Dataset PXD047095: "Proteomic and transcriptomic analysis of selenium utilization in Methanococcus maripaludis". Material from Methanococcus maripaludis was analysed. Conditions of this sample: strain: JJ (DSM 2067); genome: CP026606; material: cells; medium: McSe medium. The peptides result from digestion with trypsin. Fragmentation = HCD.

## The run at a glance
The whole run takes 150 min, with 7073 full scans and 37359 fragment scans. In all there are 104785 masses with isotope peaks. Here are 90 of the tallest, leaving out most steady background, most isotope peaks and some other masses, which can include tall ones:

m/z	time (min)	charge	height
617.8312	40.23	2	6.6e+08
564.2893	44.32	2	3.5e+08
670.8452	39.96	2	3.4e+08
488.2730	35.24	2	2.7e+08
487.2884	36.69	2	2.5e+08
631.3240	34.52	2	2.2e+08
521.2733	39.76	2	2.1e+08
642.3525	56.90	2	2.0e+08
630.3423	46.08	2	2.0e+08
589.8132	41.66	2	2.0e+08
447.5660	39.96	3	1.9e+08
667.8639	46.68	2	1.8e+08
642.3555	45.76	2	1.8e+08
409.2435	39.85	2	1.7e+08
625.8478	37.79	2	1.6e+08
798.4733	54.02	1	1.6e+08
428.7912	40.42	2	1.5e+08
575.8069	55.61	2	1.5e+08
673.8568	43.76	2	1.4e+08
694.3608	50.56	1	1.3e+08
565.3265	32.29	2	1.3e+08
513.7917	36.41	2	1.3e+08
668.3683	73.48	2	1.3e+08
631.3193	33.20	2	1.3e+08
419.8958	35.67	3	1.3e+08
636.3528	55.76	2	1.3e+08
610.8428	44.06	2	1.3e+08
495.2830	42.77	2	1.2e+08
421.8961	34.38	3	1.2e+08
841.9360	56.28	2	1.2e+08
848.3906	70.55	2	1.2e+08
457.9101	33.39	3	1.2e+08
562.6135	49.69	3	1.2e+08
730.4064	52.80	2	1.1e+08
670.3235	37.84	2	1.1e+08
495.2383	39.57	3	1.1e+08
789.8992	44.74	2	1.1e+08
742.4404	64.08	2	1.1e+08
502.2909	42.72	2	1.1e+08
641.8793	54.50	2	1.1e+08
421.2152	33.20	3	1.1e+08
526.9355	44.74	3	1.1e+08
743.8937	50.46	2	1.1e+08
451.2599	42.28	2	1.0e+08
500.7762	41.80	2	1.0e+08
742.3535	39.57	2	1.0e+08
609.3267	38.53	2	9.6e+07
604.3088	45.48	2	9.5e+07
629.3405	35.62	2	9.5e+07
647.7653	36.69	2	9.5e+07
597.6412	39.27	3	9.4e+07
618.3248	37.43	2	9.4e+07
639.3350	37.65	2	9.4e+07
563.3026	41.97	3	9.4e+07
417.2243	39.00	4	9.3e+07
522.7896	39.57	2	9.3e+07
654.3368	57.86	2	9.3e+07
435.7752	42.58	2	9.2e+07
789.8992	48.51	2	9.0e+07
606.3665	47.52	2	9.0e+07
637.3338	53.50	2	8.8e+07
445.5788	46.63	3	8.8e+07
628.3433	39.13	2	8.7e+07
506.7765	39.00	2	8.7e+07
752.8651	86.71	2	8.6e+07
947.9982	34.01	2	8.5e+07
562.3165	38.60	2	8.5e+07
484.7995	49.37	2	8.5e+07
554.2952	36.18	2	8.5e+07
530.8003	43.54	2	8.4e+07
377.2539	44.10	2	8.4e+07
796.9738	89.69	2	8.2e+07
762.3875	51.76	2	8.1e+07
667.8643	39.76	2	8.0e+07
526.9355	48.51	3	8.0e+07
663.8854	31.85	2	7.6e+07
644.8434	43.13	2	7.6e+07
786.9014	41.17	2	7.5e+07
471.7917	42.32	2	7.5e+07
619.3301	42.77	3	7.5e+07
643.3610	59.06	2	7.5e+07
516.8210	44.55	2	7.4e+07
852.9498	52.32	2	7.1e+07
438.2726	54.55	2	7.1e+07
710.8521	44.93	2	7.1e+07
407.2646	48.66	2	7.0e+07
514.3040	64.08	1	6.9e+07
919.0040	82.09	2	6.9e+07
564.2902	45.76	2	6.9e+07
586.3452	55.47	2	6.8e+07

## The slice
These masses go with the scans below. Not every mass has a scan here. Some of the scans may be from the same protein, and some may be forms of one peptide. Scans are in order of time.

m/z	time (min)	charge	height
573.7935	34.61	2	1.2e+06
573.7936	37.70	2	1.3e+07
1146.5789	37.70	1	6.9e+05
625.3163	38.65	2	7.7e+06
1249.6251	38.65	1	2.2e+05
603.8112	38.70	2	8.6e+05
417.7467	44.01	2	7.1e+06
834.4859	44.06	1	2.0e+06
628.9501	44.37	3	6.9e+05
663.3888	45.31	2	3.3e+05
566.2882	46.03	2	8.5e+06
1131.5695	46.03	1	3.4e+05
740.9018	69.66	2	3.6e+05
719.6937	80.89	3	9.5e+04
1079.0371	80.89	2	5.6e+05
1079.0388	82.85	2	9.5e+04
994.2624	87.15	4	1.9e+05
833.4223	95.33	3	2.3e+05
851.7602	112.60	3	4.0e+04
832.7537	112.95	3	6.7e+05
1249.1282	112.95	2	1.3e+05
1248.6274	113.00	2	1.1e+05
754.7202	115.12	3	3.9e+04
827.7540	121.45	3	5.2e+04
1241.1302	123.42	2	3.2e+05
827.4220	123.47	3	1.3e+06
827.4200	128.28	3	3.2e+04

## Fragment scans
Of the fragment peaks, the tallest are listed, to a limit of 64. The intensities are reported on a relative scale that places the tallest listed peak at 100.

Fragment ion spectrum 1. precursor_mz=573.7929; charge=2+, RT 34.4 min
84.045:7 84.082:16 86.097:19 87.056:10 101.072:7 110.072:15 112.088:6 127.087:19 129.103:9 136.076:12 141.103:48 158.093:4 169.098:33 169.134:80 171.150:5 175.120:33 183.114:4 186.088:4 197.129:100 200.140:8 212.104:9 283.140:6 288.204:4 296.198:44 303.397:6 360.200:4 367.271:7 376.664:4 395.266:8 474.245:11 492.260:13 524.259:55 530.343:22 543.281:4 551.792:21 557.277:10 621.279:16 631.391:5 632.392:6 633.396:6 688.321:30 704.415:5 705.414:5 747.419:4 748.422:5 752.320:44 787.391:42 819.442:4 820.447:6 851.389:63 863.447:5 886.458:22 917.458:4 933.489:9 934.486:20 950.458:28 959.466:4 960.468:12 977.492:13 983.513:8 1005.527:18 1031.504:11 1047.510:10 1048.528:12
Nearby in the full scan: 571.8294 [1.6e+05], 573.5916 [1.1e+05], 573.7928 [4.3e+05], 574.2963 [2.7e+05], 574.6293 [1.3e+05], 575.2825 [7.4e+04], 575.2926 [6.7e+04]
Leading candidate: VPVVMM(ox)NANR [0.99]
Protein: Pyruvate synthase subunit PorA (porC, Q9P9E5)
Interpreted peaks:
84.045 7 ?
84.082 16 ?
86.097 19 ?
87.056 10 imm N
101.072 7 ?
110.072 15 ?
112.088 6 imm R-NH3
127.087 19 ?
129.103 9 ?
136.076 12 ?
141.103 48 ?
158.093 4 y1-NH3
169.098 33 ?
169.134 80 a2
171.150 5 ?
175.120 33 y1
183.114 4 ?
186.088 4 int NA
197.129 100 b2
200.140 8 ?
212.104 9 ?
283.140 6 ?
288.204 4 ?
296.198 44 b3
303.397 6 ?
360.200 4 y3
367.271 7 a4
376.664 4 y6++
395.266 8 b4
474.245 11 y4
492.260 13 y9-CH4SO++
524.259 55 y9++
530.343 22 ?
543.281 4 ?
551.792 21 ?
557.277 10 y5-CH4SO
621.279 16 y5
631.391 5 ?
632.392 6 ?
633.396 6 ?
688.321 30 y6-CH4SO
704.415 5 ?
705.414 5 ?
747.419 4 ?
748.422 5 ?
752.320 44 y6
787.391 42 b7
819.442 4 ?
820.447 6 ?
851.389 63 y7
863.447 5 ?
886.458 22 y8-CH4SO
917.458 4 ?
933.489 9 ?
934.486 20 ?
950.458 28 y8
959.466 4 ?
960.468 12 ?
977.492 13 ?
983.513 8 y9-CH4SO
1005.527 18 ?
1031.504 11 ?
1047.510 10 y9
1048.528 12 ?

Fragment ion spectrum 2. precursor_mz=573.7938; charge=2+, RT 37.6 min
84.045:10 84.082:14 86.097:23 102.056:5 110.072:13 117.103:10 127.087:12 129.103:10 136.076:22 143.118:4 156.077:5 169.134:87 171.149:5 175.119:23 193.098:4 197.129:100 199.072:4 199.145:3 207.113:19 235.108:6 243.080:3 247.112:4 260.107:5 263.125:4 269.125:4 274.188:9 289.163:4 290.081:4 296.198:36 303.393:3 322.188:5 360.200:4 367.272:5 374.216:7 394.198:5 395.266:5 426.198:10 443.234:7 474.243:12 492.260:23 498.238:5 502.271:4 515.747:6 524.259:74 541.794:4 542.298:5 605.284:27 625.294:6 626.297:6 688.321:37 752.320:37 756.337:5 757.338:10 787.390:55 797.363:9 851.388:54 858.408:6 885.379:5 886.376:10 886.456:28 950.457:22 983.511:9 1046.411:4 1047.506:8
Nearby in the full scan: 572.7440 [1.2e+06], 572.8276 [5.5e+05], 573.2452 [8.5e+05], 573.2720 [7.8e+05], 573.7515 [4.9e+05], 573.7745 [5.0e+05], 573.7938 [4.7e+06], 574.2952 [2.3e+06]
Same precursor as scan 1, but 3 min later. A modification may sit on another residue here, which would move the fragments between the two sites. Shared peaks include that scan's y1, y3, y4, y6, y7, y8, y9 and y9++.
Leading candidate: VPVVM(ox)MNANR [0.99]
Protein: Pyruvate synthase subunit PorA (porC, Q9P9E5)
Interpreted peaks:
84.045 10 ?
84.082 14 ?
86.097 23 ?
102.056 5 ?
110.072 13 ?
117.103 10 ?
127.087 12 ?
129.103 10 ?
136.076 22 ?
143.118 4 ?
156.077 5 ?
169.134 87 a2
171.149 5 int VV-CO
175.119 23 y1
193.098 4 ?
197.129 100 b2
199.072 4 ?
199.145 3 int VV
207.113 19 ?
235.108 6 ?
243.080 3 ?
247.112 4 int VM(ox)
260.107 5 ?
263.125 4 ?
269.125 4 ?
274.188 9 ?
289.163 4 y2
290.081 4 ?
296.198 36 b3
303.393 3 ?
322.188 5 ?
360.200 4 y3
367.272 5 a4
374.216 7 ?
394.198 5 y7-CH4SO++
395.266 5 b4
426.198 10 y7++
443.234 7 int PVVM(ox)
474.243 12 y4
492.260 23 y9-CH4SO++
498.238 5 ?
502.271 4 ?
515.747 6 y9-NH3++
524.259 74 y9++
541.794 4 precursor-CH4SO++
542.298 5 b5
605.284 27 y5
625.294 6 ?
626.297 6 ?
688.321 37 y6-CH4SO
752.320 37 y6
756.337 5 ?
757.338 10 ?
787.390 55 b7
797.363 9 ?
851.388 54 y7
858.408 6 ?
885.379 5 ?
886.376 10 ?
886.456 28 y8-CH4SO
950.457 22 y8
983.511 9 y9-CH4SO
1046.411 4 ?
1047.506 8 y9

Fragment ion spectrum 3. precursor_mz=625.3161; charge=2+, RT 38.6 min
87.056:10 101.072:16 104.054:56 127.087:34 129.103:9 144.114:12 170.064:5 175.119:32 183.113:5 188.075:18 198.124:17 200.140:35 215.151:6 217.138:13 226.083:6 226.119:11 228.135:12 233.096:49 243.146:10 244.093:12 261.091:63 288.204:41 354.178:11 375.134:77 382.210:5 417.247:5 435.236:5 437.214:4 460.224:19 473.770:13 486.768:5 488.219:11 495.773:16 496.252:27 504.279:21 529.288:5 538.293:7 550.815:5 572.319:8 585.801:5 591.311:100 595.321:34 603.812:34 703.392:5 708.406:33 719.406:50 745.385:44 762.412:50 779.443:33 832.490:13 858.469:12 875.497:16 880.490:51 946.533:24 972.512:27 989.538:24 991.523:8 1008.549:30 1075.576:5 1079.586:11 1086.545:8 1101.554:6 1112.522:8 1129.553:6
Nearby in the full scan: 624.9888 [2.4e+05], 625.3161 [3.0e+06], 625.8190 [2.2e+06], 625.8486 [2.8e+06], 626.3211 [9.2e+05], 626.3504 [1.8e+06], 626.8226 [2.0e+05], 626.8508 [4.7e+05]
Leading candidate: MENIK(carb)SSEIR [0.90]
Protein: 2-aminoadipate transaminase (HNP85_001531, A0A8T4H1G5)
Interpreted peaks:
87.056 10 imm N
101.072 16 ?
104.054 56 imm M
127.087 34 ?
129.103 9 ?
144.114 12 ?
170.064 5 ?
175.119 32 y1
183.113 5 ?
188.075 18 ?
198.124 17 ?
200.140 35 int NI-CO
215.151 6 ?
217.138 13 ?
226.083 6 int EN-H2O
226.119 11 ?
228.135 12 int NI
233.096 49 a2
243.146 10 ?
244.093 12 int EN
261.091 63 b2
288.204 41 y2
354.178 11 ?
375.134 77 b3
382.210 5 ?
417.247 5 y3
435.236 5 ?
437.214 4 ?
460.224 19 a4
473.770 13 ?
486.768 5 ?
488.219 11 b4
495.773 16 ?
496.252 27 ?
504.279 21 y4
529.288 5 ?
538.293 7 ?
550.815 5 ?
572.319 8 ?
585.801 5 ?
591.311 100 y5
595.321 34 ?
603.812 34 ?
703.392 5 ?
708.406 33 ?
719.406 50 ?
745.385 44 y6-NH3
762.412 50 y6
779.443 33 ?
832.490 13 ?
858.469 12 y7-NH3
875.497 16 y7
880.490 51 ?
946.533 24 ?
972.512 27 y8-NH3
989.538 24 y8
991.523 8 ?
1008.549 30 ?
1075.576 5 ?
1079.586 11 ?
1086.545 8 ?
1101.554 6 y9-NH3
1112.522 8 ?
1129.553 6 ?

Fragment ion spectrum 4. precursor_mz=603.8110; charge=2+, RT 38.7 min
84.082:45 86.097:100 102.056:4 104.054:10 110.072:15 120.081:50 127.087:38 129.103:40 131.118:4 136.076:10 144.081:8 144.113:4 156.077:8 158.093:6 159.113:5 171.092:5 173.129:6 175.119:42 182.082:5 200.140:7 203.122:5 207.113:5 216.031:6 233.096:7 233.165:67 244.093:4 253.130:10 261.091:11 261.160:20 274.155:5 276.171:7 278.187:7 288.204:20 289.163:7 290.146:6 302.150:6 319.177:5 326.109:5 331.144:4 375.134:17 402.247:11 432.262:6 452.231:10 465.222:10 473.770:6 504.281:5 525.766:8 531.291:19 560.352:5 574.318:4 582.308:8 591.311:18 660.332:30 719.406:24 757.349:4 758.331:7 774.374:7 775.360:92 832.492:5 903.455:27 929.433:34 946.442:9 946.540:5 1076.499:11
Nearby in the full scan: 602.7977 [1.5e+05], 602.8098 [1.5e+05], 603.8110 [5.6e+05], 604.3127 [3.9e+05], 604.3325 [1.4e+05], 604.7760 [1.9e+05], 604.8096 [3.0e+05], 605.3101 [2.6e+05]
Relative to scan 3, the neutral mass is about 43.01 Da lighter. Shared peaks include that scan's b2, b3, y1, y2, y4 and y5. Shifted by that mass: that scan's y6 to 719.41, y7 to 832.49, y8 to 946.54.
Leading candidate: MENIKSSEIR [0.99]
Protein: 2-aminoadipate transaminase (HNP85_001531, A0A8T4H1G5)
Interpreted peaks:
84.082 45 imm K-NH3
86.097 100 imm L/I
102.056 4 imm E
104.054 10 imm M
110.072 15 ?
120.081 50 ?
127.087 38 ?
129.103 40 ?
131.118 4 ?
136.076 10 ?
144.081 8 ?
144.113 4 ?
156.077 8 ?
158.093 6 y1-NH3
159.113 5 ?
171.092 5 ?
173.129 6 ?
175.119 42 y1
182.082 5 ?
200.140 7 ?
203.122 5 ?
207.113 5 ?
216.031 6 ?
233.096 7 a2
233.165 67 ?
244.093 4 ?
253.130 10 ?
261.091 11 b2
261.160 20 ?
274.155 5 ?
276.171 7 ?
278.187 7 ?
288.204 20 y2
289.163 7 ?
290.146 6 ?
302.150 6 ?
319.177 5 ?
326.109 5 ?
331.144 4 ?
375.134 17 b3
402.247 11 ?
432.262 6 ?
452.231 10 ?
465.222 10 ?
473.770 6 y8++
504.281 5 y4
525.766 8 ?
531.291 19 ?
560.352 5 ?
574.318 4 ?
582.308 8 ?
591.311 18 y5
660.332 30 ?
719.406 24 y6
757.349 4 ?
758.331 7 ?
774.374 7 ?
775.360 92 ?
832.492 5 y7
903.455 27 ?
929.433 34 ?
946.442 9 ?
946.540 5 y8
1076.499 11 ?

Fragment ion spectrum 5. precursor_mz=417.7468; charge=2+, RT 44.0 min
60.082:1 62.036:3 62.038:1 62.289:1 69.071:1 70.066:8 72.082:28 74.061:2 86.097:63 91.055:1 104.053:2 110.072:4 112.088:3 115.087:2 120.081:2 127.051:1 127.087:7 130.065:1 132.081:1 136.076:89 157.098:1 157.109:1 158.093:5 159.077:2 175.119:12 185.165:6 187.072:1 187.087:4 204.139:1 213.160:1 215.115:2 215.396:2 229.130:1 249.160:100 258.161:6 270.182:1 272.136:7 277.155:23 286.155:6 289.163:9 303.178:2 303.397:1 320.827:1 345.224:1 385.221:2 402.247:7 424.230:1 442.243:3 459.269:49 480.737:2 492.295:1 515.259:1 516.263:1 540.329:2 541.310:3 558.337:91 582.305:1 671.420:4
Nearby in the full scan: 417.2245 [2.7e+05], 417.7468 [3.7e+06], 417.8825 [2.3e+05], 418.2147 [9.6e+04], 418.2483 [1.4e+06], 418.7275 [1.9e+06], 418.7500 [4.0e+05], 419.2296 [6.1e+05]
Leading candidate: YIVGLGGR [0.99]
Protein: Pyruvate synthase subunit PorA (porC, Q9P9E5)
Interpreted peaks:
60.082 1 ?
62.036 3 ?
62.038 1 ?
62.289 1 ?
69.071 1 ?
70.066 8 ?
72.082 28 imm V
74.061 2 ?
86.097 63 imm L/I
91.055 1 ?
104.053 2 ?
110.072 4 ?
112.088 3 imm R-NH3
115.087 2 ?
120.081 2 ?
127.051 1 ?
127.087 7 ?
130.065 1 ?
132.081 1 ?
136.076 89 imm Y
157.098 1 int VG
157.109 1 y1-H2O
158.093 5 y1-NH3
159.077 2 ?
175.119 12 y1
185.165 6 int IV-CO
187.072 1 ?
187.087 4 ?
204.139 1 ?
213.160 1 int IV
215.115 2 y2-NH3
215.396 2 ?
229.130 1 ?
249.160 100 a2
258.161 6 ?
270.182 1 int IVG
272.136 7 y3-NH3
277.155 23 b2
286.155 6 ?
289.163 9 y3
303.178 2 ?
303.397 1 ?
320.827 1 ?
345.224 1 ?
385.221 2 y4-NH3
402.247 7 y4
424.230 1 ?
442.243 3 y5-NH3
459.269 49 y5
480.737 2 ?
492.295 1 ?
515.259 1 ?
516.263 1 ?
540.329 2 ?
541.310 3 y6-NH3
558.337 91 y6
582.305 1 ?
671.420 4 y7

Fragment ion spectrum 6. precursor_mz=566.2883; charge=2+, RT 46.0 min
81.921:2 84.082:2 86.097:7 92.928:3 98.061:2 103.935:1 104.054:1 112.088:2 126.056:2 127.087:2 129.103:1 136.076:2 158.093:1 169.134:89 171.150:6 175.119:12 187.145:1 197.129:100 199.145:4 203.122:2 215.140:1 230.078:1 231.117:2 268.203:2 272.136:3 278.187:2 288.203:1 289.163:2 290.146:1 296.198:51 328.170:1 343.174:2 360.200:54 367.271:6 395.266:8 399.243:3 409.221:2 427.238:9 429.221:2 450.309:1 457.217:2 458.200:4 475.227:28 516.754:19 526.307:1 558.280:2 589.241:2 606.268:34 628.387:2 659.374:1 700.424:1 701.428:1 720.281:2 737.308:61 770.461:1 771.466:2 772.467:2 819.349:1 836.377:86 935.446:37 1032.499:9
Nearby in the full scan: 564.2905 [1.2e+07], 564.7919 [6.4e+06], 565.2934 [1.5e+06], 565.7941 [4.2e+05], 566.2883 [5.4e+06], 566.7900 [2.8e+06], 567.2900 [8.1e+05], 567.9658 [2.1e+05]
Compared with scan 1, this peptide measures about 15.01 Da lighter. Shared peaks include that scan's b2, b3, b4, y1 and y3. Moved by the same mass: scan 1's y5 to 606.27, y6 to 737.31, y7 to 836.38, y8 to 935.45, y9 to 1032.50.
Leading candidate: VPVVMMN(deam)ANR [0.99]
Protein: Pyruvate synthase subunit PorA (porC, Q9P9E5)
Interpreted peaks:
81.921 2 ?
84.082 2 ?
86.097 7 ?
92.928 3 ?
98.061 2 ?
103.935 1 ?
104.054 1 imm M
112.088 2 imm R-NH3
126.056 2 ?
127.087 2 ?
129.103 1 ?
136.076 2 ?
158.093 1 y1-NH3
169.134 89 a2
171.150 6 int VV-CO
175.119 12 y1
187.145 1 ?
197.129 100 b2
199.145 4 int VV
203.122 2 int VM-CO
215.140 1 ?
230.078 1 ?
231.117 2 int VM
268.203 2 a3
272.136 3 y2-NH3
278.187 2 b3-H2O
288.203 1 ?
289.163 2 y2
290.146 1 ?
296.198 51 b3
328.170 1 ?
343.174 2 y3-NH3
360.200 54 y3
367.271 6 a4
395.266 8 b4
399.243 3 ?
409.221 2 ?
427.238 9 int PVVM
429.221 2 ?
450.309 1 ?
457.217 2 y4-H2O
458.200 4 y4-NH3
475.227 28 y4
516.754 19 y9++
526.307 1 b5
558.280 2 int PVVMM
589.241 2 y5-NH3
606.268 34 y5
628.387 2 ?
659.374 1 ?
700.424 1 ?
701.428 1 ?
720.281 2 y6-NH3
737.308 61 y6
770.461 1 ?
771.466 2 ?
772.467 2 ?
819.349 1 y7-NH3
836.377 86 y7
935.446 37 y8
1032.499 9 y9

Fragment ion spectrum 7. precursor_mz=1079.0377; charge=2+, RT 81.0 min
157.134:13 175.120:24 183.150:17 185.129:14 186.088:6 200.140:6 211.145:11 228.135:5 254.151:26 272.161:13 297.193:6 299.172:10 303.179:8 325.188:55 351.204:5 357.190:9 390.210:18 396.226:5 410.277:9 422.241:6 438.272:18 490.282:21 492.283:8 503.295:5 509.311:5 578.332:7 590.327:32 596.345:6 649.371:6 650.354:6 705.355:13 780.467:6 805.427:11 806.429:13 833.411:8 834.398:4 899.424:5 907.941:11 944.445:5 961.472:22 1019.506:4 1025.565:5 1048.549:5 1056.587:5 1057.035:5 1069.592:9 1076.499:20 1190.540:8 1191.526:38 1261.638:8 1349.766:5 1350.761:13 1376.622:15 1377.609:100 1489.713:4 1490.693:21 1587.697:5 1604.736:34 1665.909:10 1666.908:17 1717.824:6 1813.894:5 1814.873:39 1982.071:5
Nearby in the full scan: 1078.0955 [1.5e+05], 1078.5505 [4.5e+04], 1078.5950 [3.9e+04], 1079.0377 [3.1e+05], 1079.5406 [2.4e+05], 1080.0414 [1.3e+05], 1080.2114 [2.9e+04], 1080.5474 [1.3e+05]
Leading candidate: ALSAPINIWN(deam)DQQDSLSQR [0.99]
Protein: Pyruvate synthase subunit PorA (porC, Q9P9E5)
Interpreted peaks:
157.134 13 a2
175.120 24 y1
183.150 17 int PI-CO
185.129 14 b2
186.088 6 ?
200.140 6 int IN-CO
211.145 11 int PI
228.135 5 int IN
254.151 26 b3-H2O
272.161 13 b3
297.193 6 ?
299.172 10 ?
303.179 8 y2
325.188 55 b4-H2O
351.204 5 ?
357.190 9 ?
390.210 18 y3
396.226 5 int APIN
410.277 9 ?
422.241 6 b5-H2O
438.272 18 int PINI
490.282 21 ?
492.283 8 ?
503.295 5 y4
509.311 5 ?
578.332 7 ?
590.327 32 y5
596.345 6 ?
649.371 6 b7-H2O
650.354 6 b7-NH3
705.355 13 y6
780.467 6 b8
805.427 11 ?
806.429 13 ?
833.411 8 y7
834.398 4 ?
899.424 5 y15-NH3++
907.941 11 y15++
944.445 5 y8-NH3
961.472 22 y8
1019.506 4 ?
1025.565 5 ?
1048.549 5 ?
1056.587 5 ?
1057.035 5 ?
1069.592 9 ?
1076.499 20 y9
1190.540 8 ?
1191.526 38 y10
1261.638 8 ?
1349.766 5 ?
1350.761 13 ?
1376.622 15 ?
1377.609 100 y11
1489.713 4 ?
1490.693 21 y12
1587.697 5 y13-NH3
1604.736 34 y13
1665.909 10 ?
1666.908 17 ?
1717.824 6 y14
1813.894 5 ?
1814.873 39 y15
1982.071 5 ?

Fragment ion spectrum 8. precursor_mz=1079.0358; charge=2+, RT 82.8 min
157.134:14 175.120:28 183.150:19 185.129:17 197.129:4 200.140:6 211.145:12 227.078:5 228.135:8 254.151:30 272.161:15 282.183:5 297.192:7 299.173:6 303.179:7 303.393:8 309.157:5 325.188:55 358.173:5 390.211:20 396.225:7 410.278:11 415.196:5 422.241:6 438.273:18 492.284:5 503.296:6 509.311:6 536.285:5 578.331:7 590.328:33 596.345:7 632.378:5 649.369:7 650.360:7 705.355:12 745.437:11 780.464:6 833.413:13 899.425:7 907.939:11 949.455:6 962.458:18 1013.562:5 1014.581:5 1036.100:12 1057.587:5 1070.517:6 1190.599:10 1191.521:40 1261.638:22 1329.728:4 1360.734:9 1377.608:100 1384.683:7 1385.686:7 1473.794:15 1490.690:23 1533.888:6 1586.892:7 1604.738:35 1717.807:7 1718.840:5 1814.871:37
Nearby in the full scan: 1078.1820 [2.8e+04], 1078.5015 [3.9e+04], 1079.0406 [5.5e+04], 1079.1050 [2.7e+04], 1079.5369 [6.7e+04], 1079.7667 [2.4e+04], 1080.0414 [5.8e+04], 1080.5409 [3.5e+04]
The same precursor as scan 7, but 2 min later. A modification may sit on another residue here, which would move the fragments between the two sites. Recurring here: that scan's y7, y10, y11, y12, y13, y14, y15 and y15++.
Leading candidate: ALSAPINIWNDQ(deam)QDSLSQR [0.95]
Protein: Pyruvate synthase subunit PorA (porC, Q9P9E5)
Interpreted peaks:
157.134 14 a2
175.120 28 y1
183.150 19 int PI-CO
185.129 17 b2
197.129 4 ?
200.140 6 int IN-CO
211.145 12 int PI
227.078 5 ?
228.135 8 int IN
254.151 30 b3-H2O
272.161 15 b3
282.183 5 int API
297.192 7 ?
299.173 6 ?
303.179 7 y2
303.393 8 ?
309.157 5 ?
325.188 55 b4-H2O
358.173 5 ?
390.211 20 y3
396.225 7 int APIN
410.278 11 ?
415.196 5 ?
422.241 6 b5-H2O
438.273 18 int PINI
492.284 5 ?
503.296 6 y4
509.311 6 ?
536.285 5 ?
578.331 7 ?
590.328 33 y5
596.345 7 ?
632.378 5 ?
649.369 7 b7-H2O
650.360 7 ?
705.355 12 y6
745.437 11 ?
780.464 6 b8
833.413 13 y7
899.425 7 y15-NH3++
907.939 11 y15++
949.455 6 ?
962.458 18 y8
1013.562 5 ?
1014.581 5 ?
1036.100 12 ?
1057.587 5 ?
1070.517 6 precursor-NH3++
1190.599 10 ?
1191.521 40 y10
1261.638 22 ?
1329.728 4 ?
1360.734 9 ?
1377.608 100 y11
1384.683 7 ?
1385.686 7 ?
1473.794 15 ?
1490.690 23 y12
1533.888 6 ?
1586.892 7 ?
1604.738 35 y13
1717.807 7 y14
1718.840 5 ?
1814.871 37 y15

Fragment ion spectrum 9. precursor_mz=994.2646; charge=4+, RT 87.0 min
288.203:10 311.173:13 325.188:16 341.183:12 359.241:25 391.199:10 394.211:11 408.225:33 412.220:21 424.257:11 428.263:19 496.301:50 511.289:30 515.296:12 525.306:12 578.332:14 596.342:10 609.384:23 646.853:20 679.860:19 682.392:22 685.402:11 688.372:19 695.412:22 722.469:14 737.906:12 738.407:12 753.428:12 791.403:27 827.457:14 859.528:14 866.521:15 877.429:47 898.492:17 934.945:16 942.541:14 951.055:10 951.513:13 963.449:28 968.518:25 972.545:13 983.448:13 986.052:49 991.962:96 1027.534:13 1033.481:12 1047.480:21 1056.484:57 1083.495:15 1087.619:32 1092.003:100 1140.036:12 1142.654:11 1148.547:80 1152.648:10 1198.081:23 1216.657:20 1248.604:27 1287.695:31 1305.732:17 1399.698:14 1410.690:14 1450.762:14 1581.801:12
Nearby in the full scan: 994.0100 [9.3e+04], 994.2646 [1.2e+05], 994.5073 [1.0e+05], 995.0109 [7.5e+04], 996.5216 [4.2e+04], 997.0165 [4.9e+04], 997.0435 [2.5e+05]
Leading candidate: AIPAATAVKTTNPELTVIAEGGDGDMYAEGGNHLIHAIR [0.99]
Protein: 2-oxoglutarate ferredoxin oxidoreductase subunit beta (HNP90_001238, A0A7J9PI58)
Interpreted peaks:
288.203 10 y2
311.173 13 ?
325.188 16 ?
341.183 12 int PAAT
359.241 25 y3
391.199 10 ?
394.211 11 ?
408.225 33 ?
412.220 21 int PAATA
424.257 11 b5
428.263 19 ?
496.301 50 y4
511.289 30 int PAATAV
515.296 12 ?
525.306 12 b6
578.332 14 b7-H2O
596.342 10 b7
609.384 23 y5
646.853 20 ?
679.860 19 ?
682.392 22 ?
685.402 11 ?
688.372 19 ?
695.412 22 b8
722.469 14 y6
737.906 12 ?
738.407 12 ?
753.428 12 ?
791.403 27 y14++
827.457 14 ?
859.528 14 y7
866.521 15 ?
877.429 47 y16++
898.492 17 ?
934.945 16 y17++
942.541 14 ?
951.055 10 ?
951.513 13 ?
963.449 28 y18++
968.518 25 ?
972.545 13 ?
983.448 13 y19-NH3++
986.052 49 ?
991.962 96 y19++
1027.534 13 ?
1033.481 12 ?
1047.480 21 y20-H2O++
1056.484 57 y20++
1083.495 15 y21-NH3++
1087.619 32 y10
1092.003 100 y21++
1140.036 12 y22-NH3++
1142.654 11 ?
1148.547 80 y22++
1152.648 10 ?
1198.081 23 y23++
1216.657 20 y11
1248.604 27 y24++
1287.695 31 y12
1305.732 17 ?
1399.698 14 ?
1410.690 14 ?
1450.762 14 y13
1581.801 12 y14

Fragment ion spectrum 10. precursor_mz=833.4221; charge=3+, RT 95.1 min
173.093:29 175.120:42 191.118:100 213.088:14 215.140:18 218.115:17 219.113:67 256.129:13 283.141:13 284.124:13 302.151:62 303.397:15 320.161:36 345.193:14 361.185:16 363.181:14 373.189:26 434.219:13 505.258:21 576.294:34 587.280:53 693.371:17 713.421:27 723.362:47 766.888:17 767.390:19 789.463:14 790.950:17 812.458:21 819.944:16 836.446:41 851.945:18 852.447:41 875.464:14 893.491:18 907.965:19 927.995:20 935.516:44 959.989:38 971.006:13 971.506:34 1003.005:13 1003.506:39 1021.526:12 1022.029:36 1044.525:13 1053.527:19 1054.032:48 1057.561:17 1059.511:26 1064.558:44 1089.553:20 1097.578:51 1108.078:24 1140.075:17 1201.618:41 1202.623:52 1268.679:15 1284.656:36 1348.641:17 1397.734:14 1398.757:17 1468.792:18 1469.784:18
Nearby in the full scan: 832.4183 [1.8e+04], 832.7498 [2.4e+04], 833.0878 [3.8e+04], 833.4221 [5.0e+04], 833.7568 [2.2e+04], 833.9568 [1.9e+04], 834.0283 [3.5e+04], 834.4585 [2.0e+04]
Leading candidate: AFTATSSQGLALM(ox)HEVLFAAAGMR with an M+2 precursor [0.95]
Protein: Pyruvate synthase subunit PorA (porC, Q9P9E5)
Interpreted peaks:
173.093 29 int TA
175.120 42 y1
191.118 100 a2
213.088 14 ?
215.140 18 ?
218.115 17 ?
219.113 67 b2
256.129 13 ?
283.141 13 ?
284.124 13 ?
302.151 62 b3-H2O
303.397 15 ?
320.161 36 b3
345.193 14 ?
361.185 16 int FAAA
363.181 14 y3
373.189 26 b4-H2O
434.219 13 y4
505.258 21 y5
576.294 34 y6
587.280 53 ?
693.371 17 ?
713.421 27 ?
723.362 47 y7
766.888 17 y14++
767.390 19 y14++ 13C
789.463 14 ?
790.950 17 ?
812.458 21 ?
819.944 16 y16-CH4SO++
836.446 41 y8
851.945 18 y16++
852.447 41 y16++ 13C
875.464 14 ?
893.491 18 ?
907.965 19 ?
927.995 20 ?
935.516 44 y9
959.989 38 ?
971.006 13 y19-CH4SO++
971.506 34 y19-CH4SO++ 13C
1003.005 13 y19++
1003.506 39 y19++ 13C
1021.526 12 y20-CH4SO++
1022.029 36 y20-CH4SO++ 13C
1044.525 13 y20-H2O++
1053.527 19 y20++
1054.032 48 y20++ 13C
1057.561 17 ?
1059.511 26 ?
1064.558 44 y10
1089.553 20 ?
1097.578 51 ?
1108.078 24 ?
1140.075 17 ?
1201.618 41 y11
1202.623 52 y11 13C
1268.679 15 ?
1284.656 36 y12-CH4SO
1348.641 17 y12
1397.734 14 y13-CH4SO
1398.757 17 ?
1468.792 18 ?
1469.784 18 ?

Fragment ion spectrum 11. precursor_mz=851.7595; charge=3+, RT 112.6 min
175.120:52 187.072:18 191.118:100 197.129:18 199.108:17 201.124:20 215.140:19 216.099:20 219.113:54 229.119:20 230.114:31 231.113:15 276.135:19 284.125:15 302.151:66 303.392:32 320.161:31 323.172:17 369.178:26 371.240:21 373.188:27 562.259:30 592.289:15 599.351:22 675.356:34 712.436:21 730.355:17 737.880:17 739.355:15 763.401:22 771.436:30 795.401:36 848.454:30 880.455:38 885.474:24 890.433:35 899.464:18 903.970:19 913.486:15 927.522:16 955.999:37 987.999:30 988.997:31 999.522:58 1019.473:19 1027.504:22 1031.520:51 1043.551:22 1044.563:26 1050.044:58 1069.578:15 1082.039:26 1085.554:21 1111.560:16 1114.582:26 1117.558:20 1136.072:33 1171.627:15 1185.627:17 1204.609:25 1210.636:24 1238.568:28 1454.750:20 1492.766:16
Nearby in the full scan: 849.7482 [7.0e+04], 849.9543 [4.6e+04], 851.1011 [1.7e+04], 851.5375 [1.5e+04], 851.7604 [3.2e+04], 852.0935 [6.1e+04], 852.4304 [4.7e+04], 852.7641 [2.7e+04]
Leading candidate: AFTATSSQGLALMH(cam)EVLFAAAGM(ox)R [0.25]; AFTATSSQGLALMHE(cam)VLFAAAGM(ox)R [0.10]; AFTATSSQGLALM(cam)HEVLFAAAGM(ox)R [0.05]; other [0.60]
The peaks do not settle the modification site.
Protein: Pyruvate synthase subunit PorA (porC, Q9P9E5), if the peptide is right
Interpreted peaks under the best match:
175.120 52 y1
187.072 18 ?
191.118 100 a2
197.129 18 ?
199.108 17 ?
201.124 20 ?
215.140 19 ?
216.099 20 ?
219.113 54 b2
229.119 20 ?
230.114 31 ?
231.113 15 ?
276.135 19 ?
284.125 15 ?
302.151 66 b3-H2O
303.392 32 ?
320.161 31 b3
323.172 17 ?
369.178 26 ?
371.240 21 ?
373.188 27 b4-H2O
562.259 30 ?
592.289 15 y6
599.351 22 ?
675.356 34 y7-CH4SO
712.436 21 ?
730.355 17 ?
737.880 17 ?
739.355 15 y7
763.401 22 y14-CH4SO++
771.436 30 ?
795.401 36 y14++
848.454 30 y16-CH4SO++
880.455 38 y16++
885.474 24 ?
890.433 35 ?
899.464 18 ?
903.970 19 ?
913.486 15 ?
927.522 16 ?
955.999 37 y18-CH4SO++
987.999 30 y18++
988.997 31 ?
999.522 58 y19-CH4SO++
1019.473 19 ?
1027.504 22 ?
1031.520 51 y19++
1043.551 22 ?
1044.563 26 ?
1050.044 58 y20-CH4SO++
1069.578 15 ?
1082.039 26 y20++
1085.554 21 y21-CH4SO++
1111.560 16 ?
1114.582 26 ?
1117.558 20 y21++
1136.072 33 ?
1171.627 15 ?
1185.627 17 ?
1204.609 25 ?
1210.636 24 y11-CH4SO
1238.568 28 ?
1454.750 20 y13-CH4SO
1492.766 16 ?

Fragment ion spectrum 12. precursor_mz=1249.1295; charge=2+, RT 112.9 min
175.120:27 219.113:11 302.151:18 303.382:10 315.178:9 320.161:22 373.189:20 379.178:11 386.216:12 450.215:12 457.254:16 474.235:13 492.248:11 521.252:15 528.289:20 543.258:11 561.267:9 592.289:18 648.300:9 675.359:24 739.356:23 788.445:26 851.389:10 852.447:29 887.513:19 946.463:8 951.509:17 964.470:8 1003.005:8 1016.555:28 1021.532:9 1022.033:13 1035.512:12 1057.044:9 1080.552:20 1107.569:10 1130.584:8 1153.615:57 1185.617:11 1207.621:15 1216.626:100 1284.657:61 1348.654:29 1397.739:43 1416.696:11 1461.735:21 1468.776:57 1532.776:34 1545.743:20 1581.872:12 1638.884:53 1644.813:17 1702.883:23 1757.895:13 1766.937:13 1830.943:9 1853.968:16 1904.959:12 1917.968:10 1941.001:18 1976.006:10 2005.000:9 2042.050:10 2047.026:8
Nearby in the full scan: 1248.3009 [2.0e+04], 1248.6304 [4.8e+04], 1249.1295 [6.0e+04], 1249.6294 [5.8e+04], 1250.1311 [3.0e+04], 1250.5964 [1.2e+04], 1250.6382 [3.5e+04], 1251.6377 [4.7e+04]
Leading candidate: AFTATSSQGLALMHEVLFAAAGM(ox)R with an M+1 precursor [0.99]
Protein: Pyruvate synthase subunit PorA (porC, Q9P9E5)
Interpreted peaks:
175.120 27 y1
219.113 11 b2
302.151 18 b3-H2O
303.382 10 ?
315.178 9 y3-CH4SO
320.161 22 b3
373.189 20 b4-H2O
379.178 11 y3
386.216 12 y4-CH4SO
450.215 12 y4
457.254 16 y5-CH4SO
474.235 13 b5-H2O
492.248 11 b5
521.252 15 y5
528.289 20 y6-CH4SO
543.258 11 ?
561.267 9 b6-H2O
592.289 18 y6
648.300 9 b7-H2O
675.359 24 y7-CH4SO
739.356 23 y7
788.445 26 y8-CH4SO
851.389 10 b9
852.447 29 y8
887.513 19 y9-CH4SO
946.463 8 b10-H2O
951.509 17 y9
964.470 8 b10
1003.005 8 y19++
1016.555 28 y10-CH4SO
1021.532 9 ?
1022.033 13 ?
1035.512 12 b11
1057.044 9 ?
1080.552 20 y10
1107.569 10 ?
1130.584 8 b12-H2O
1153.615 57 y11-CH4SO
1185.617 11 ?
1207.621 15 ?
1216.626 100 precursor-CH4SO++
1284.657 61 y12-CH4SO
1348.654 29 y12
1397.739 43 y13-CH4SO
1416.696 11 b14
1461.735 21 y13
1468.776 57 y14-CH4SO
1532.776 34 y14
1545.743 20 b15
1581.872 12 y15-CH4SO
1638.884 53 y16-CH4SO
1644.813 17 b16
1702.883 23 y16
1757.895 13 b17
1766.937 13 y17-CH4SO
1830.943 9 y17
1853.968 16 y18-CH4SO
1904.959 12 b18
1917.968 10 y18
1941.001 18 y19-CH4SO
1976.006 10 b19
2005.000 9 y19
2042.050 10 y20-CH4SO
2047.026 8 b20

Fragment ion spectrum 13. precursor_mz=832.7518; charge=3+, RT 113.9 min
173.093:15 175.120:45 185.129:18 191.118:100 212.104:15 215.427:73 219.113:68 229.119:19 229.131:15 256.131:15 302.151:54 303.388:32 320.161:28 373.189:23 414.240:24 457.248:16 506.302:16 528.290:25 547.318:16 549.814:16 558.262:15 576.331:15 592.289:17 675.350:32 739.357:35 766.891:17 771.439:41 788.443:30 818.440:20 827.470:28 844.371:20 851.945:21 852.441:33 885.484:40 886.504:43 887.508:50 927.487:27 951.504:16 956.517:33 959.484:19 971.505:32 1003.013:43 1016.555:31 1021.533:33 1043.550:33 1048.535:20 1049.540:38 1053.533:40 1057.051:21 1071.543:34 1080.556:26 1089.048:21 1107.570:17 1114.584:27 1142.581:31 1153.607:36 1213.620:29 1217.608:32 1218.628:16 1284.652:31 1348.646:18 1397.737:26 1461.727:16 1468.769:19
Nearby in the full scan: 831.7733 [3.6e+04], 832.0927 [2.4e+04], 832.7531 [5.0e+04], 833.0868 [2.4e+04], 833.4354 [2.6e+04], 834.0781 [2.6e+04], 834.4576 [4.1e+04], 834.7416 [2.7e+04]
Leading candidate: AFTATSSQGLALMHEVLFSAAGMR [0.90]
Interpreted peaks:
173.093 15 ?
175.120 45 y1
185.129 18 ?
191.118 100 a2
212.104 15 ?
215.427 73 ?
219.113 68 b2
229.119 19 ?
229.131 15 ?
256.131 15 ?
302.151 54 b3-H2O
303.388 32 ?
320.161 28 b3
373.189 23 b4-H2O
414.240 24 ?
457.248 16 ?
506.302 16 ?
528.290 25 ?
547.318 16 ?
549.814 16 ?
558.262 15 ?
576.331 15 ?
592.289 17 y6
675.350 32 ?
739.357 35 y7
766.891 17 y14++
771.439 41 ?
788.443 30 ?
818.440 20 ?
827.470 28 ?
844.371 20 ?
851.945 21 y16++
852.441 33 y8
885.484 40 ?
886.504 43 ?
887.508 50 ?
927.487 27 ?
951.504 16 y9
956.517 33 ?
959.484 19 y18++
971.505 32 ?
1003.013 43 y19++
1016.555 31 ?
1021.533 33 ?
1043.550 33 ?
1048.535 20 ?
1049.540 38 ?
1053.533 40 y20++
1057.051 21 ?
1071.543 34 ?
1080.556 26 y10
1089.048 21 y21++
1107.570 17 ?
1114.584 27 ?
1142.581 31 ?
1153.607 36 ?
1213.620 29 ?
1217.608 32 y11
1218.628 16 ?
1284.652 31 ?
1348.646 18 y12
1397.737 26 ?
1461.727 16 y13
1468.769 19 ?

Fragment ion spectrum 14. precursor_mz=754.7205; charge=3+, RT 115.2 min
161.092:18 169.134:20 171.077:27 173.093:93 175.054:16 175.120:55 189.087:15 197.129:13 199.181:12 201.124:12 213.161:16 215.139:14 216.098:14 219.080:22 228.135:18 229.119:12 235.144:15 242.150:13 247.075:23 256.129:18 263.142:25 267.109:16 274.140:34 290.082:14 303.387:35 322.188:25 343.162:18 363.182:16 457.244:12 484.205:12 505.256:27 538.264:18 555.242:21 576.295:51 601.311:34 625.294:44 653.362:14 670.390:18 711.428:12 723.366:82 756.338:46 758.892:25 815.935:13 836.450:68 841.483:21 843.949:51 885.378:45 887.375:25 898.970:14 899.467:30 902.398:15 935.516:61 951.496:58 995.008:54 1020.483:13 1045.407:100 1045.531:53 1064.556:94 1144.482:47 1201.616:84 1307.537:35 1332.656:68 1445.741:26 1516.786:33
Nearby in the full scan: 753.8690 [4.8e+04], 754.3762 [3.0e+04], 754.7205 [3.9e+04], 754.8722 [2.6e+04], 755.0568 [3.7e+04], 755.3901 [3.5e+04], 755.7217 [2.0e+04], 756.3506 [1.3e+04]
Leading candidate: TATSSQGLALMHEVLFAAAGMR [0.99]
Protein: Pyruvate synthase subunit PorA (porC, Q9P9E5)
Interpreted peaks:
161.092 18 int TS-CO
169.134 20 ?
171.077 27 int TS-H2O
173.093 93 b2
175.054 16 ?
175.120 55 y1
189.087 15 int TS
197.129 13 ?
199.181 12 ?
201.124 12 int EV-CO
213.161 16 int VL
215.139 14 ?
216.098 14 int SQ
219.080 22 ?
228.135 18 ?
229.119 12 int EV
235.144 15 ?
242.150 13 int GLA
247.075 23 ?
256.129 18 b3-H2O
263.142 25 ?
267.109 16 int HE
274.140 34 b3
290.082 14 ?
303.387 35 ?
322.188 25 ?
343.162 18 b4-H2O
363.182 16 y3
457.244 12 ?
484.205 12 ?
505.256 27 y5
538.264 18 ?
555.242 21 ?
576.295 51 y6
601.311 34 y11++
625.294 44 ?
653.362 14 ?
670.390 18 ?
711.428 12 ?
723.366 82 y7
756.338 46 ?
758.892 25 y14++
815.935 13 ?
836.450 68 y8
841.483 21 ?
843.949 51 y16++
885.378 45 ?
887.375 25 ?
898.970 14 y17-H2O++
899.467 30 y17-NH3++
902.398 15 ?
935.516 61 y9
951.496 58 y18++
995.008 54 y19++
1020.483 13 ?
1045.407 100 ?
1045.531 53 y20++
1064.556 94 y10
1144.482 47 ?
1201.616 84 y11
1307.537 35 ?
1332.656 68 y12
1445.741 26 y13
1516.786 33 y14

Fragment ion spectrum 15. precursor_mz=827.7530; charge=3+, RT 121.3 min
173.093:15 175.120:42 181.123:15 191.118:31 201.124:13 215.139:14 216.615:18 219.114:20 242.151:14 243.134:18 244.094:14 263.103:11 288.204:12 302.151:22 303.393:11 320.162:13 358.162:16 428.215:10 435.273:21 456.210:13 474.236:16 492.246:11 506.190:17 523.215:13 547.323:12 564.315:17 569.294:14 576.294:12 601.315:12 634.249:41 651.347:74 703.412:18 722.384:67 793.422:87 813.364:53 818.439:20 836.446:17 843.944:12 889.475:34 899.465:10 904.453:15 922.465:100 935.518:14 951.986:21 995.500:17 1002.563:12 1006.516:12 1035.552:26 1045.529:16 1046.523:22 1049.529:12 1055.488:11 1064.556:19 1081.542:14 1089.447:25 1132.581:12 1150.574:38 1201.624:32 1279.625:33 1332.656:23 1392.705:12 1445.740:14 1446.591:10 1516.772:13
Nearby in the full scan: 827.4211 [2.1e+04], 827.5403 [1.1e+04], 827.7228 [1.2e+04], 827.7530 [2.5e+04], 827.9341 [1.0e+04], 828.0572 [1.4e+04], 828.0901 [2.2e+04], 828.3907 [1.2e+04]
Relative to scan 14, this peptide measures about 219.10 Da heavier. Shared peaks include scan 14's y9, y10, y11, y11++, y12, y13, y14 and y16++.
Leading candidate: AFTATSSQ(deam)GLALMHEVLFAAAGMR [0.95]
Protein: Pyruvate synthase subunit PorA (porC, Q9P9E5)
Interpreted peaks:
173.093 15 ?
175.120 42 y1
181.123 15 ?
191.118 31 a2
201.124 13 ?
215.139 14 ?
216.615 18 ?
219.114 20 b2
242.151 14 int GLA
243.134 18 ?
244.094 14 ?
263.103 11 ?
288.204 12 ?
302.151 22 b3-H2O
303.393 11 ?
320.162 13 b3
358.162 16 ?
428.215 10 ?
435.273 21 ?
456.210 13 ?
474.236 16 b5-H2O
492.246 11 b5
506.190 17 ?
523.215 13 ?
547.323 12 ?
564.315 17 ?
569.294 14 ?
576.294 12 y6
601.315 12 y11++
634.249 41 ?
651.347 74 ?
703.412 18 ?
722.384 67 ?
793.422 87 ?
813.364 53 ?
818.439 20 ?
836.446 17 y8
843.944 12 y16++
889.475 34 ?
899.465 10 y17-H2O++
904.453 15 ?
922.465 100 ?
935.518 14 y9
951.986 21 y18++
995.500 17 y19++
1002.563 12 ?
1006.516 12 ?
1035.552 26 ?
1045.529 16 ?
1046.523 22 ?
1049.529 12 ?
1055.488 11 ?
1064.556 19 y10
1081.542 14 y21++
1089.447 25 ?
1132.581 12 ?
1150.574 38 ?
1201.624 32 y11
1279.625 33 ?
1332.656 23 y12
1392.705 12 ?
1445.740 14 y13
1446.591 10 ?
1516.772 13 y14

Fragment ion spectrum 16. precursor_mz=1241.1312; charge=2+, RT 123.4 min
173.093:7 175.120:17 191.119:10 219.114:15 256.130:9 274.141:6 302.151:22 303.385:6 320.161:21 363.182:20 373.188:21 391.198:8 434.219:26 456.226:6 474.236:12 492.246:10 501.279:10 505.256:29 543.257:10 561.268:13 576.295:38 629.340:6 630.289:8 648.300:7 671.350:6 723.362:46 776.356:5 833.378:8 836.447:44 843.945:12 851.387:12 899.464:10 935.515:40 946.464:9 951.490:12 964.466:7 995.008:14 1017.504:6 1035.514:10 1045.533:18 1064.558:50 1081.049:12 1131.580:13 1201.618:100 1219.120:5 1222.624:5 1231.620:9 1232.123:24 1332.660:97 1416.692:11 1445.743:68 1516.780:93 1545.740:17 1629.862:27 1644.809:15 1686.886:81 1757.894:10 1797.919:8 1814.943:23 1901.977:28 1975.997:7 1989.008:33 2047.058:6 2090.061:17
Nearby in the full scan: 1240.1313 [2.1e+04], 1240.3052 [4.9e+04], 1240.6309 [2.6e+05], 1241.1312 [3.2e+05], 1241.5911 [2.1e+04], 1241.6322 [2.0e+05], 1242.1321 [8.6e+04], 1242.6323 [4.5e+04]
Leading candidate: AFTATSSQGLALMHEVLFAAAGMR with an M+1 precursor [0.99]
Protein: Pyruvate synthase subunit PorA (porC, Q9P9E5)
Interpreted peaks:
173.093 7 int TA
175.120 17 y1
191.119 10 a2
219.114 15 b2
256.130 9 int TAT-H2O
274.141 6 int TAT
302.151 22 b3-H2O
303.385 6 ?
320.161 21 b3
363.182 20 y3
373.188 21 b4-H2O
391.198 8 b4
434.219 26 y4
456.226 6 ?
474.236 12 b5-H2O
492.246 10 b5
501.279 10 ?
505.256 29 y5
543.257 10 ?
561.268 13 b6-H2O
576.295 38 y6
629.340 6 ?
630.289 8 ?
648.300 7 b7-H2O
671.350 6 ?
723.362 46 y7
776.356 5 b8-H2O
833.378 8 b9-H2O
836.447 44 y8
843.945 12 y16++
851.387 12 b9
899.464 10 y17-NH3++
935.515 40 y9
946.464 9 b10-H2O
951.490 12 y18++
964.466 7 ?
995.008 14 y19++
1017.504 6 b11-H2O
1035.514 10 b11
1045.533 18 y20++
1064.558 50 y10
1081.049 12 y21++
1131.580 13 y22++
1201.618 100 y11
1219.120 5 ?
1222.624 5 ?
1231.620 9 precursor-H2O++
1232.123 24 precursor-NH3++
1332.660 97 y12
1416.692 11 b14
1445.743 68 y13
1516.780 93 y14
1545.740 17 b15
1629.862 27 y15
1644.809 15 b16
1686.886 81 y16
1757.894 10 b17
1797.919 8 y17-NH3
1814.943 23 y17
1901.977 28 y18
1975.997 7 b19
1989.008 33 y19
2047.058 6 ?
2090.061 17 y20

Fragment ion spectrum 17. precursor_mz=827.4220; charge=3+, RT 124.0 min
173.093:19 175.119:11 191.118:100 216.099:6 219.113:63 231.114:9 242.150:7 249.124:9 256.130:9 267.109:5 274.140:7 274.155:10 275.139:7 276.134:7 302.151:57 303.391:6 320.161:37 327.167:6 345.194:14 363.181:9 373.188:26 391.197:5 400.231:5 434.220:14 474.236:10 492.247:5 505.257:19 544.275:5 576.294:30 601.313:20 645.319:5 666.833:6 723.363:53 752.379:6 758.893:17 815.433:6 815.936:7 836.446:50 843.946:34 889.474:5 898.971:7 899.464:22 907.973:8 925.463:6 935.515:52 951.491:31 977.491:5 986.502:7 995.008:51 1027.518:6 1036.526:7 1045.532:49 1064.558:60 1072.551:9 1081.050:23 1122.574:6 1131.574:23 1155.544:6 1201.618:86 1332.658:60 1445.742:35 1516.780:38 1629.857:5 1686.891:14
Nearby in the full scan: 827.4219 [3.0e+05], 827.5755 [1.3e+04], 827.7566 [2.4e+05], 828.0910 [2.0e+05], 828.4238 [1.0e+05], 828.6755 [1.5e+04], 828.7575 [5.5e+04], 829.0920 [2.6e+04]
Relative to scan 15, this peptide measures about 0.99 Da lighter. The peaks in common include that scan's y9, y10, y11, y11++, y12, y13, y14 and y16++. Moved by the same mass, divided by the ion's charge: that scan's y18++ to 951.49, y19++ to 995.01, y21++ to 1081.05.
Leading candidate: AFTATSSQGLALMHEVLFAAAGMR [0.99]
Protein: Pyruvate synthase subunit PorA (porC, Q9P9E5)
Interpreted peaks:
173.093 19 int TA
175.119 11 y1
191.118 100 a2
216.099 6 int SQ
219.113 63 b2
231.114 9 int FT-H2O
242.150 7 int GLA
249.124 9 int FT
256.130 9 int TAT-H2O
267.109 5 int HE
274.140 7 int TAT
274.155 10 ?
275.139 7 ?
276.134 7 ?
302.151 57 b3-H2O
303.391 6 ?
320.161 37 b3
327.167 6 ?
345.194 14 ?
363.181 9 y3
373.188 26 b4-H2O
391.197 5 b4
400.231 5 ?
434.220 14 y4
474.236 10 b5-H2O
492.247 5 b5
505.257 19 y5
544.275 5 ?
576.294 30 y6
601.313 20 y11++
645.319 5 ?
666.833 6 y12++
723.363 53 y7
752.379 6 ?
758.893 17 y14++
815.433 6 y15++
815.936 7 y15++ 13C
836.446 50 y8
843.946 34 y16++
889.474 5 ?
898.971 7 y17-H2O++
899.464 22 y17-NH3++
907.973 8 y17++
925.463 6 ?
935.515 52 y9
951.491 31 y18++
977.491 5 ?
986.502 7 y19-NH3++
995.008 51 y19++
1027.518 6 ?
1036.526 7 y20-H2O++
1045.532 49 y20++
1064.558 60 y10
1072.551 9 ?
1081.050 23 y21++
1122.574 6 y22-H2O++
1131.574 23 y22++
1155.544 6 ?
1201.618 86 y11
1332.658 60 y12
1445.742 35 y13
1516.780 38 y14
1629.857 5 y15
1686.891 14 y16

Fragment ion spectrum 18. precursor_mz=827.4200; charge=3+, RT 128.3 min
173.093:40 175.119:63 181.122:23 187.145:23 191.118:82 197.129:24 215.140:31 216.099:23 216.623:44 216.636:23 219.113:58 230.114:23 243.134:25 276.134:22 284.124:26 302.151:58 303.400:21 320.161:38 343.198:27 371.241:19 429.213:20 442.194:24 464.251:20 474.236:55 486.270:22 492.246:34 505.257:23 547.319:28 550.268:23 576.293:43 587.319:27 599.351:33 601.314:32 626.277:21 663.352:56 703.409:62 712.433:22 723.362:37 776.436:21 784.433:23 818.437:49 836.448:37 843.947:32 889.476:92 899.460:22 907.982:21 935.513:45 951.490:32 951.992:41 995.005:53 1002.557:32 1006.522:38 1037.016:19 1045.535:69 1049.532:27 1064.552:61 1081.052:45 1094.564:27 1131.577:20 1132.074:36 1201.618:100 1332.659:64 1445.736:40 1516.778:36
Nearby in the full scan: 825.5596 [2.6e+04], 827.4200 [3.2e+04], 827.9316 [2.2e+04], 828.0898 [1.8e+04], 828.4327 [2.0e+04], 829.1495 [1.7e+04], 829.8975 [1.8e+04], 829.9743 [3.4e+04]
Same precursor as scan 17, but 4 min later. Shared peaks include scan 17's y14, y16++, y17++, y18++, y19++, y20++, y21++ and y22++.
Leading candidate: AFTATSSQGLALMHEVLFAAAGMR [0.99]
Protein: Pyruvate synthase subunit PorA (porC, Q9P9E5)
Interpreted peaks:
173.093 40 int TA
175.119 63 y1
181.122 23 ?
187.145 23 ?
191.118 82 a2
197.129 24 ?
215.140 31 ?
216.099 23 int SQ
216.623 44 ?
216.636 23 ?
219.113 58 b2
230.114 23 ?
243.134 25 ?
276.134 22 ?
284.124 26 ?
302.151 58 b3-H2O
303.400 21 ?
320.161 38 b3
343.198 27 ?
371.241 19 ?
429.213 20 ?
442.194 24 ?
464.251 20 a5
474.236 55 b5-H2O
486.270 22 ?
492.246 34 b5
505.257 23 y5
547.319 28 ?
550.268 23 ?
576.293 43 y6
587.319 27 ?
599.351 33 ?
601.314 32 y11++
626.277 21 ?
663.352 56 ?
703.409 62 ?
712.433 22 ?
723.362 37 y7
776.436 21 ?
784.433 23 ?
818.437 49 ?
836.448 37 y8
843.947 32 y16++
889.476 92 ?
899.460 22 y17-NH3++
907.982 21 y17++
935.513 45 y9
951.490 32 y18++
951.992 41 y18++ 13C
995.005 53 y19++
1002.557 32 ?
1006.522 38 ?
1037.016 19 y20-NH3++
1045.535 69 y20++
1049.532 27 ?
1064.552 61 y10
1081.052 45 y21++
1094.564 27 ?
1131.577 20 y22++
1132.074 36 y22++ 13C
1201.618 100 y11
1332.659 64 y12
1445.736 40 y13
1516.778 36 y14

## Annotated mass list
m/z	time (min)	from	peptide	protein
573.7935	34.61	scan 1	VPVVMM(ox)NANR	porC
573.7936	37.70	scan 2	VPVVM(ox)MNANR	porC
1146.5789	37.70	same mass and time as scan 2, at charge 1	VPVVM(ox)MNANR	porC
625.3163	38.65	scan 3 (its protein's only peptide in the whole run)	MENIK(carb)SSEIR	2-aminoadipate transaminase (A0A8T4H1G5) (rests on one peptide)
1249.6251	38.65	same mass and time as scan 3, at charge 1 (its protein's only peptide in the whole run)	MENIK(carb)SSEIR	2-aminoadipate transaminase (A0A8T4H1G5) (rests on one peptide)
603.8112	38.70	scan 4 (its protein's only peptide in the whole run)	MENIKSSEIR	2-aminoadipate transaminase (A0A8T4H1G5) (rests on one peptide)
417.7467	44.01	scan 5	YIVGLGGR	porC
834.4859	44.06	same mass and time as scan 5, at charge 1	YIVGLGGR	porC
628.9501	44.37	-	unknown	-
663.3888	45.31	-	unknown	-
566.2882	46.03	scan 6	VPVVMMN(deam)ANR	porC
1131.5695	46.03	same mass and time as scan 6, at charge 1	VPVVMMN(deam)ANR	porC
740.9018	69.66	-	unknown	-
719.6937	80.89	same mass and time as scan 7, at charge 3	ALSAPINIWN(deam)DQQDSLSQR	porC
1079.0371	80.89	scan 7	ALSAPINIWN(deam)DQQDSLSQR	porC
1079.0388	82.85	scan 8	ALSAPINIWNDQ(deam)QDSLSQR	porC
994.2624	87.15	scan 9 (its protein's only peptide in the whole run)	AIPAATAVKTTNPELTVIAEGGDGDMYAEGGNHLIHAIR	2-oxoglutarate ferredoxin oxidoreductase subunit beta (A0A7J9PI58) (rests on one peptide)
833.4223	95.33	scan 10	AFTATSSQGLALM(ox)HEVLFAAAGMR with an M+2 precursor	porC
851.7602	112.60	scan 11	AFTATSSQGLALMH(cam)EVLFAAAGM(ox)R (only a guess)	porC, if the peptide is right
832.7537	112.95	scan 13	AFTATSSQGLALMHEVLFSAAGMR	-
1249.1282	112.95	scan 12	AFTATSSQGLALMHEVLFAAAGM(ox)R with an M+1 precursor	porC
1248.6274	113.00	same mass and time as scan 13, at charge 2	AFTATSSQGLALMHEVLFSAAGMR	-
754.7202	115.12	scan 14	TATSSQGLALMHEVLFAAAGMR	porC
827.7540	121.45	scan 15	AFTATSSQ(deam)GLALMHEVLFAAAGMR	porC
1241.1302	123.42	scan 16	AFTATSSQGLALMHEVLFAAAGMR with an M+1 precursor	porC
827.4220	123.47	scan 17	AFTATSSQGLALMHEVLFAAAGMR	porC
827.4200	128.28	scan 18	AFTATSSQGLALMHEVLFAAAGMR	porC

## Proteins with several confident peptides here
- Scans 1, 2, 5, 6, 7, 8, 10, 12, 14, 15, 16, 17 and 18: 5 peptides of Pyruvate synthase subunit PorA (porC, Q9P9E5). These scans cover residues 76-128 and 350-357 of its 387 residues. Scan 11 may belong here too.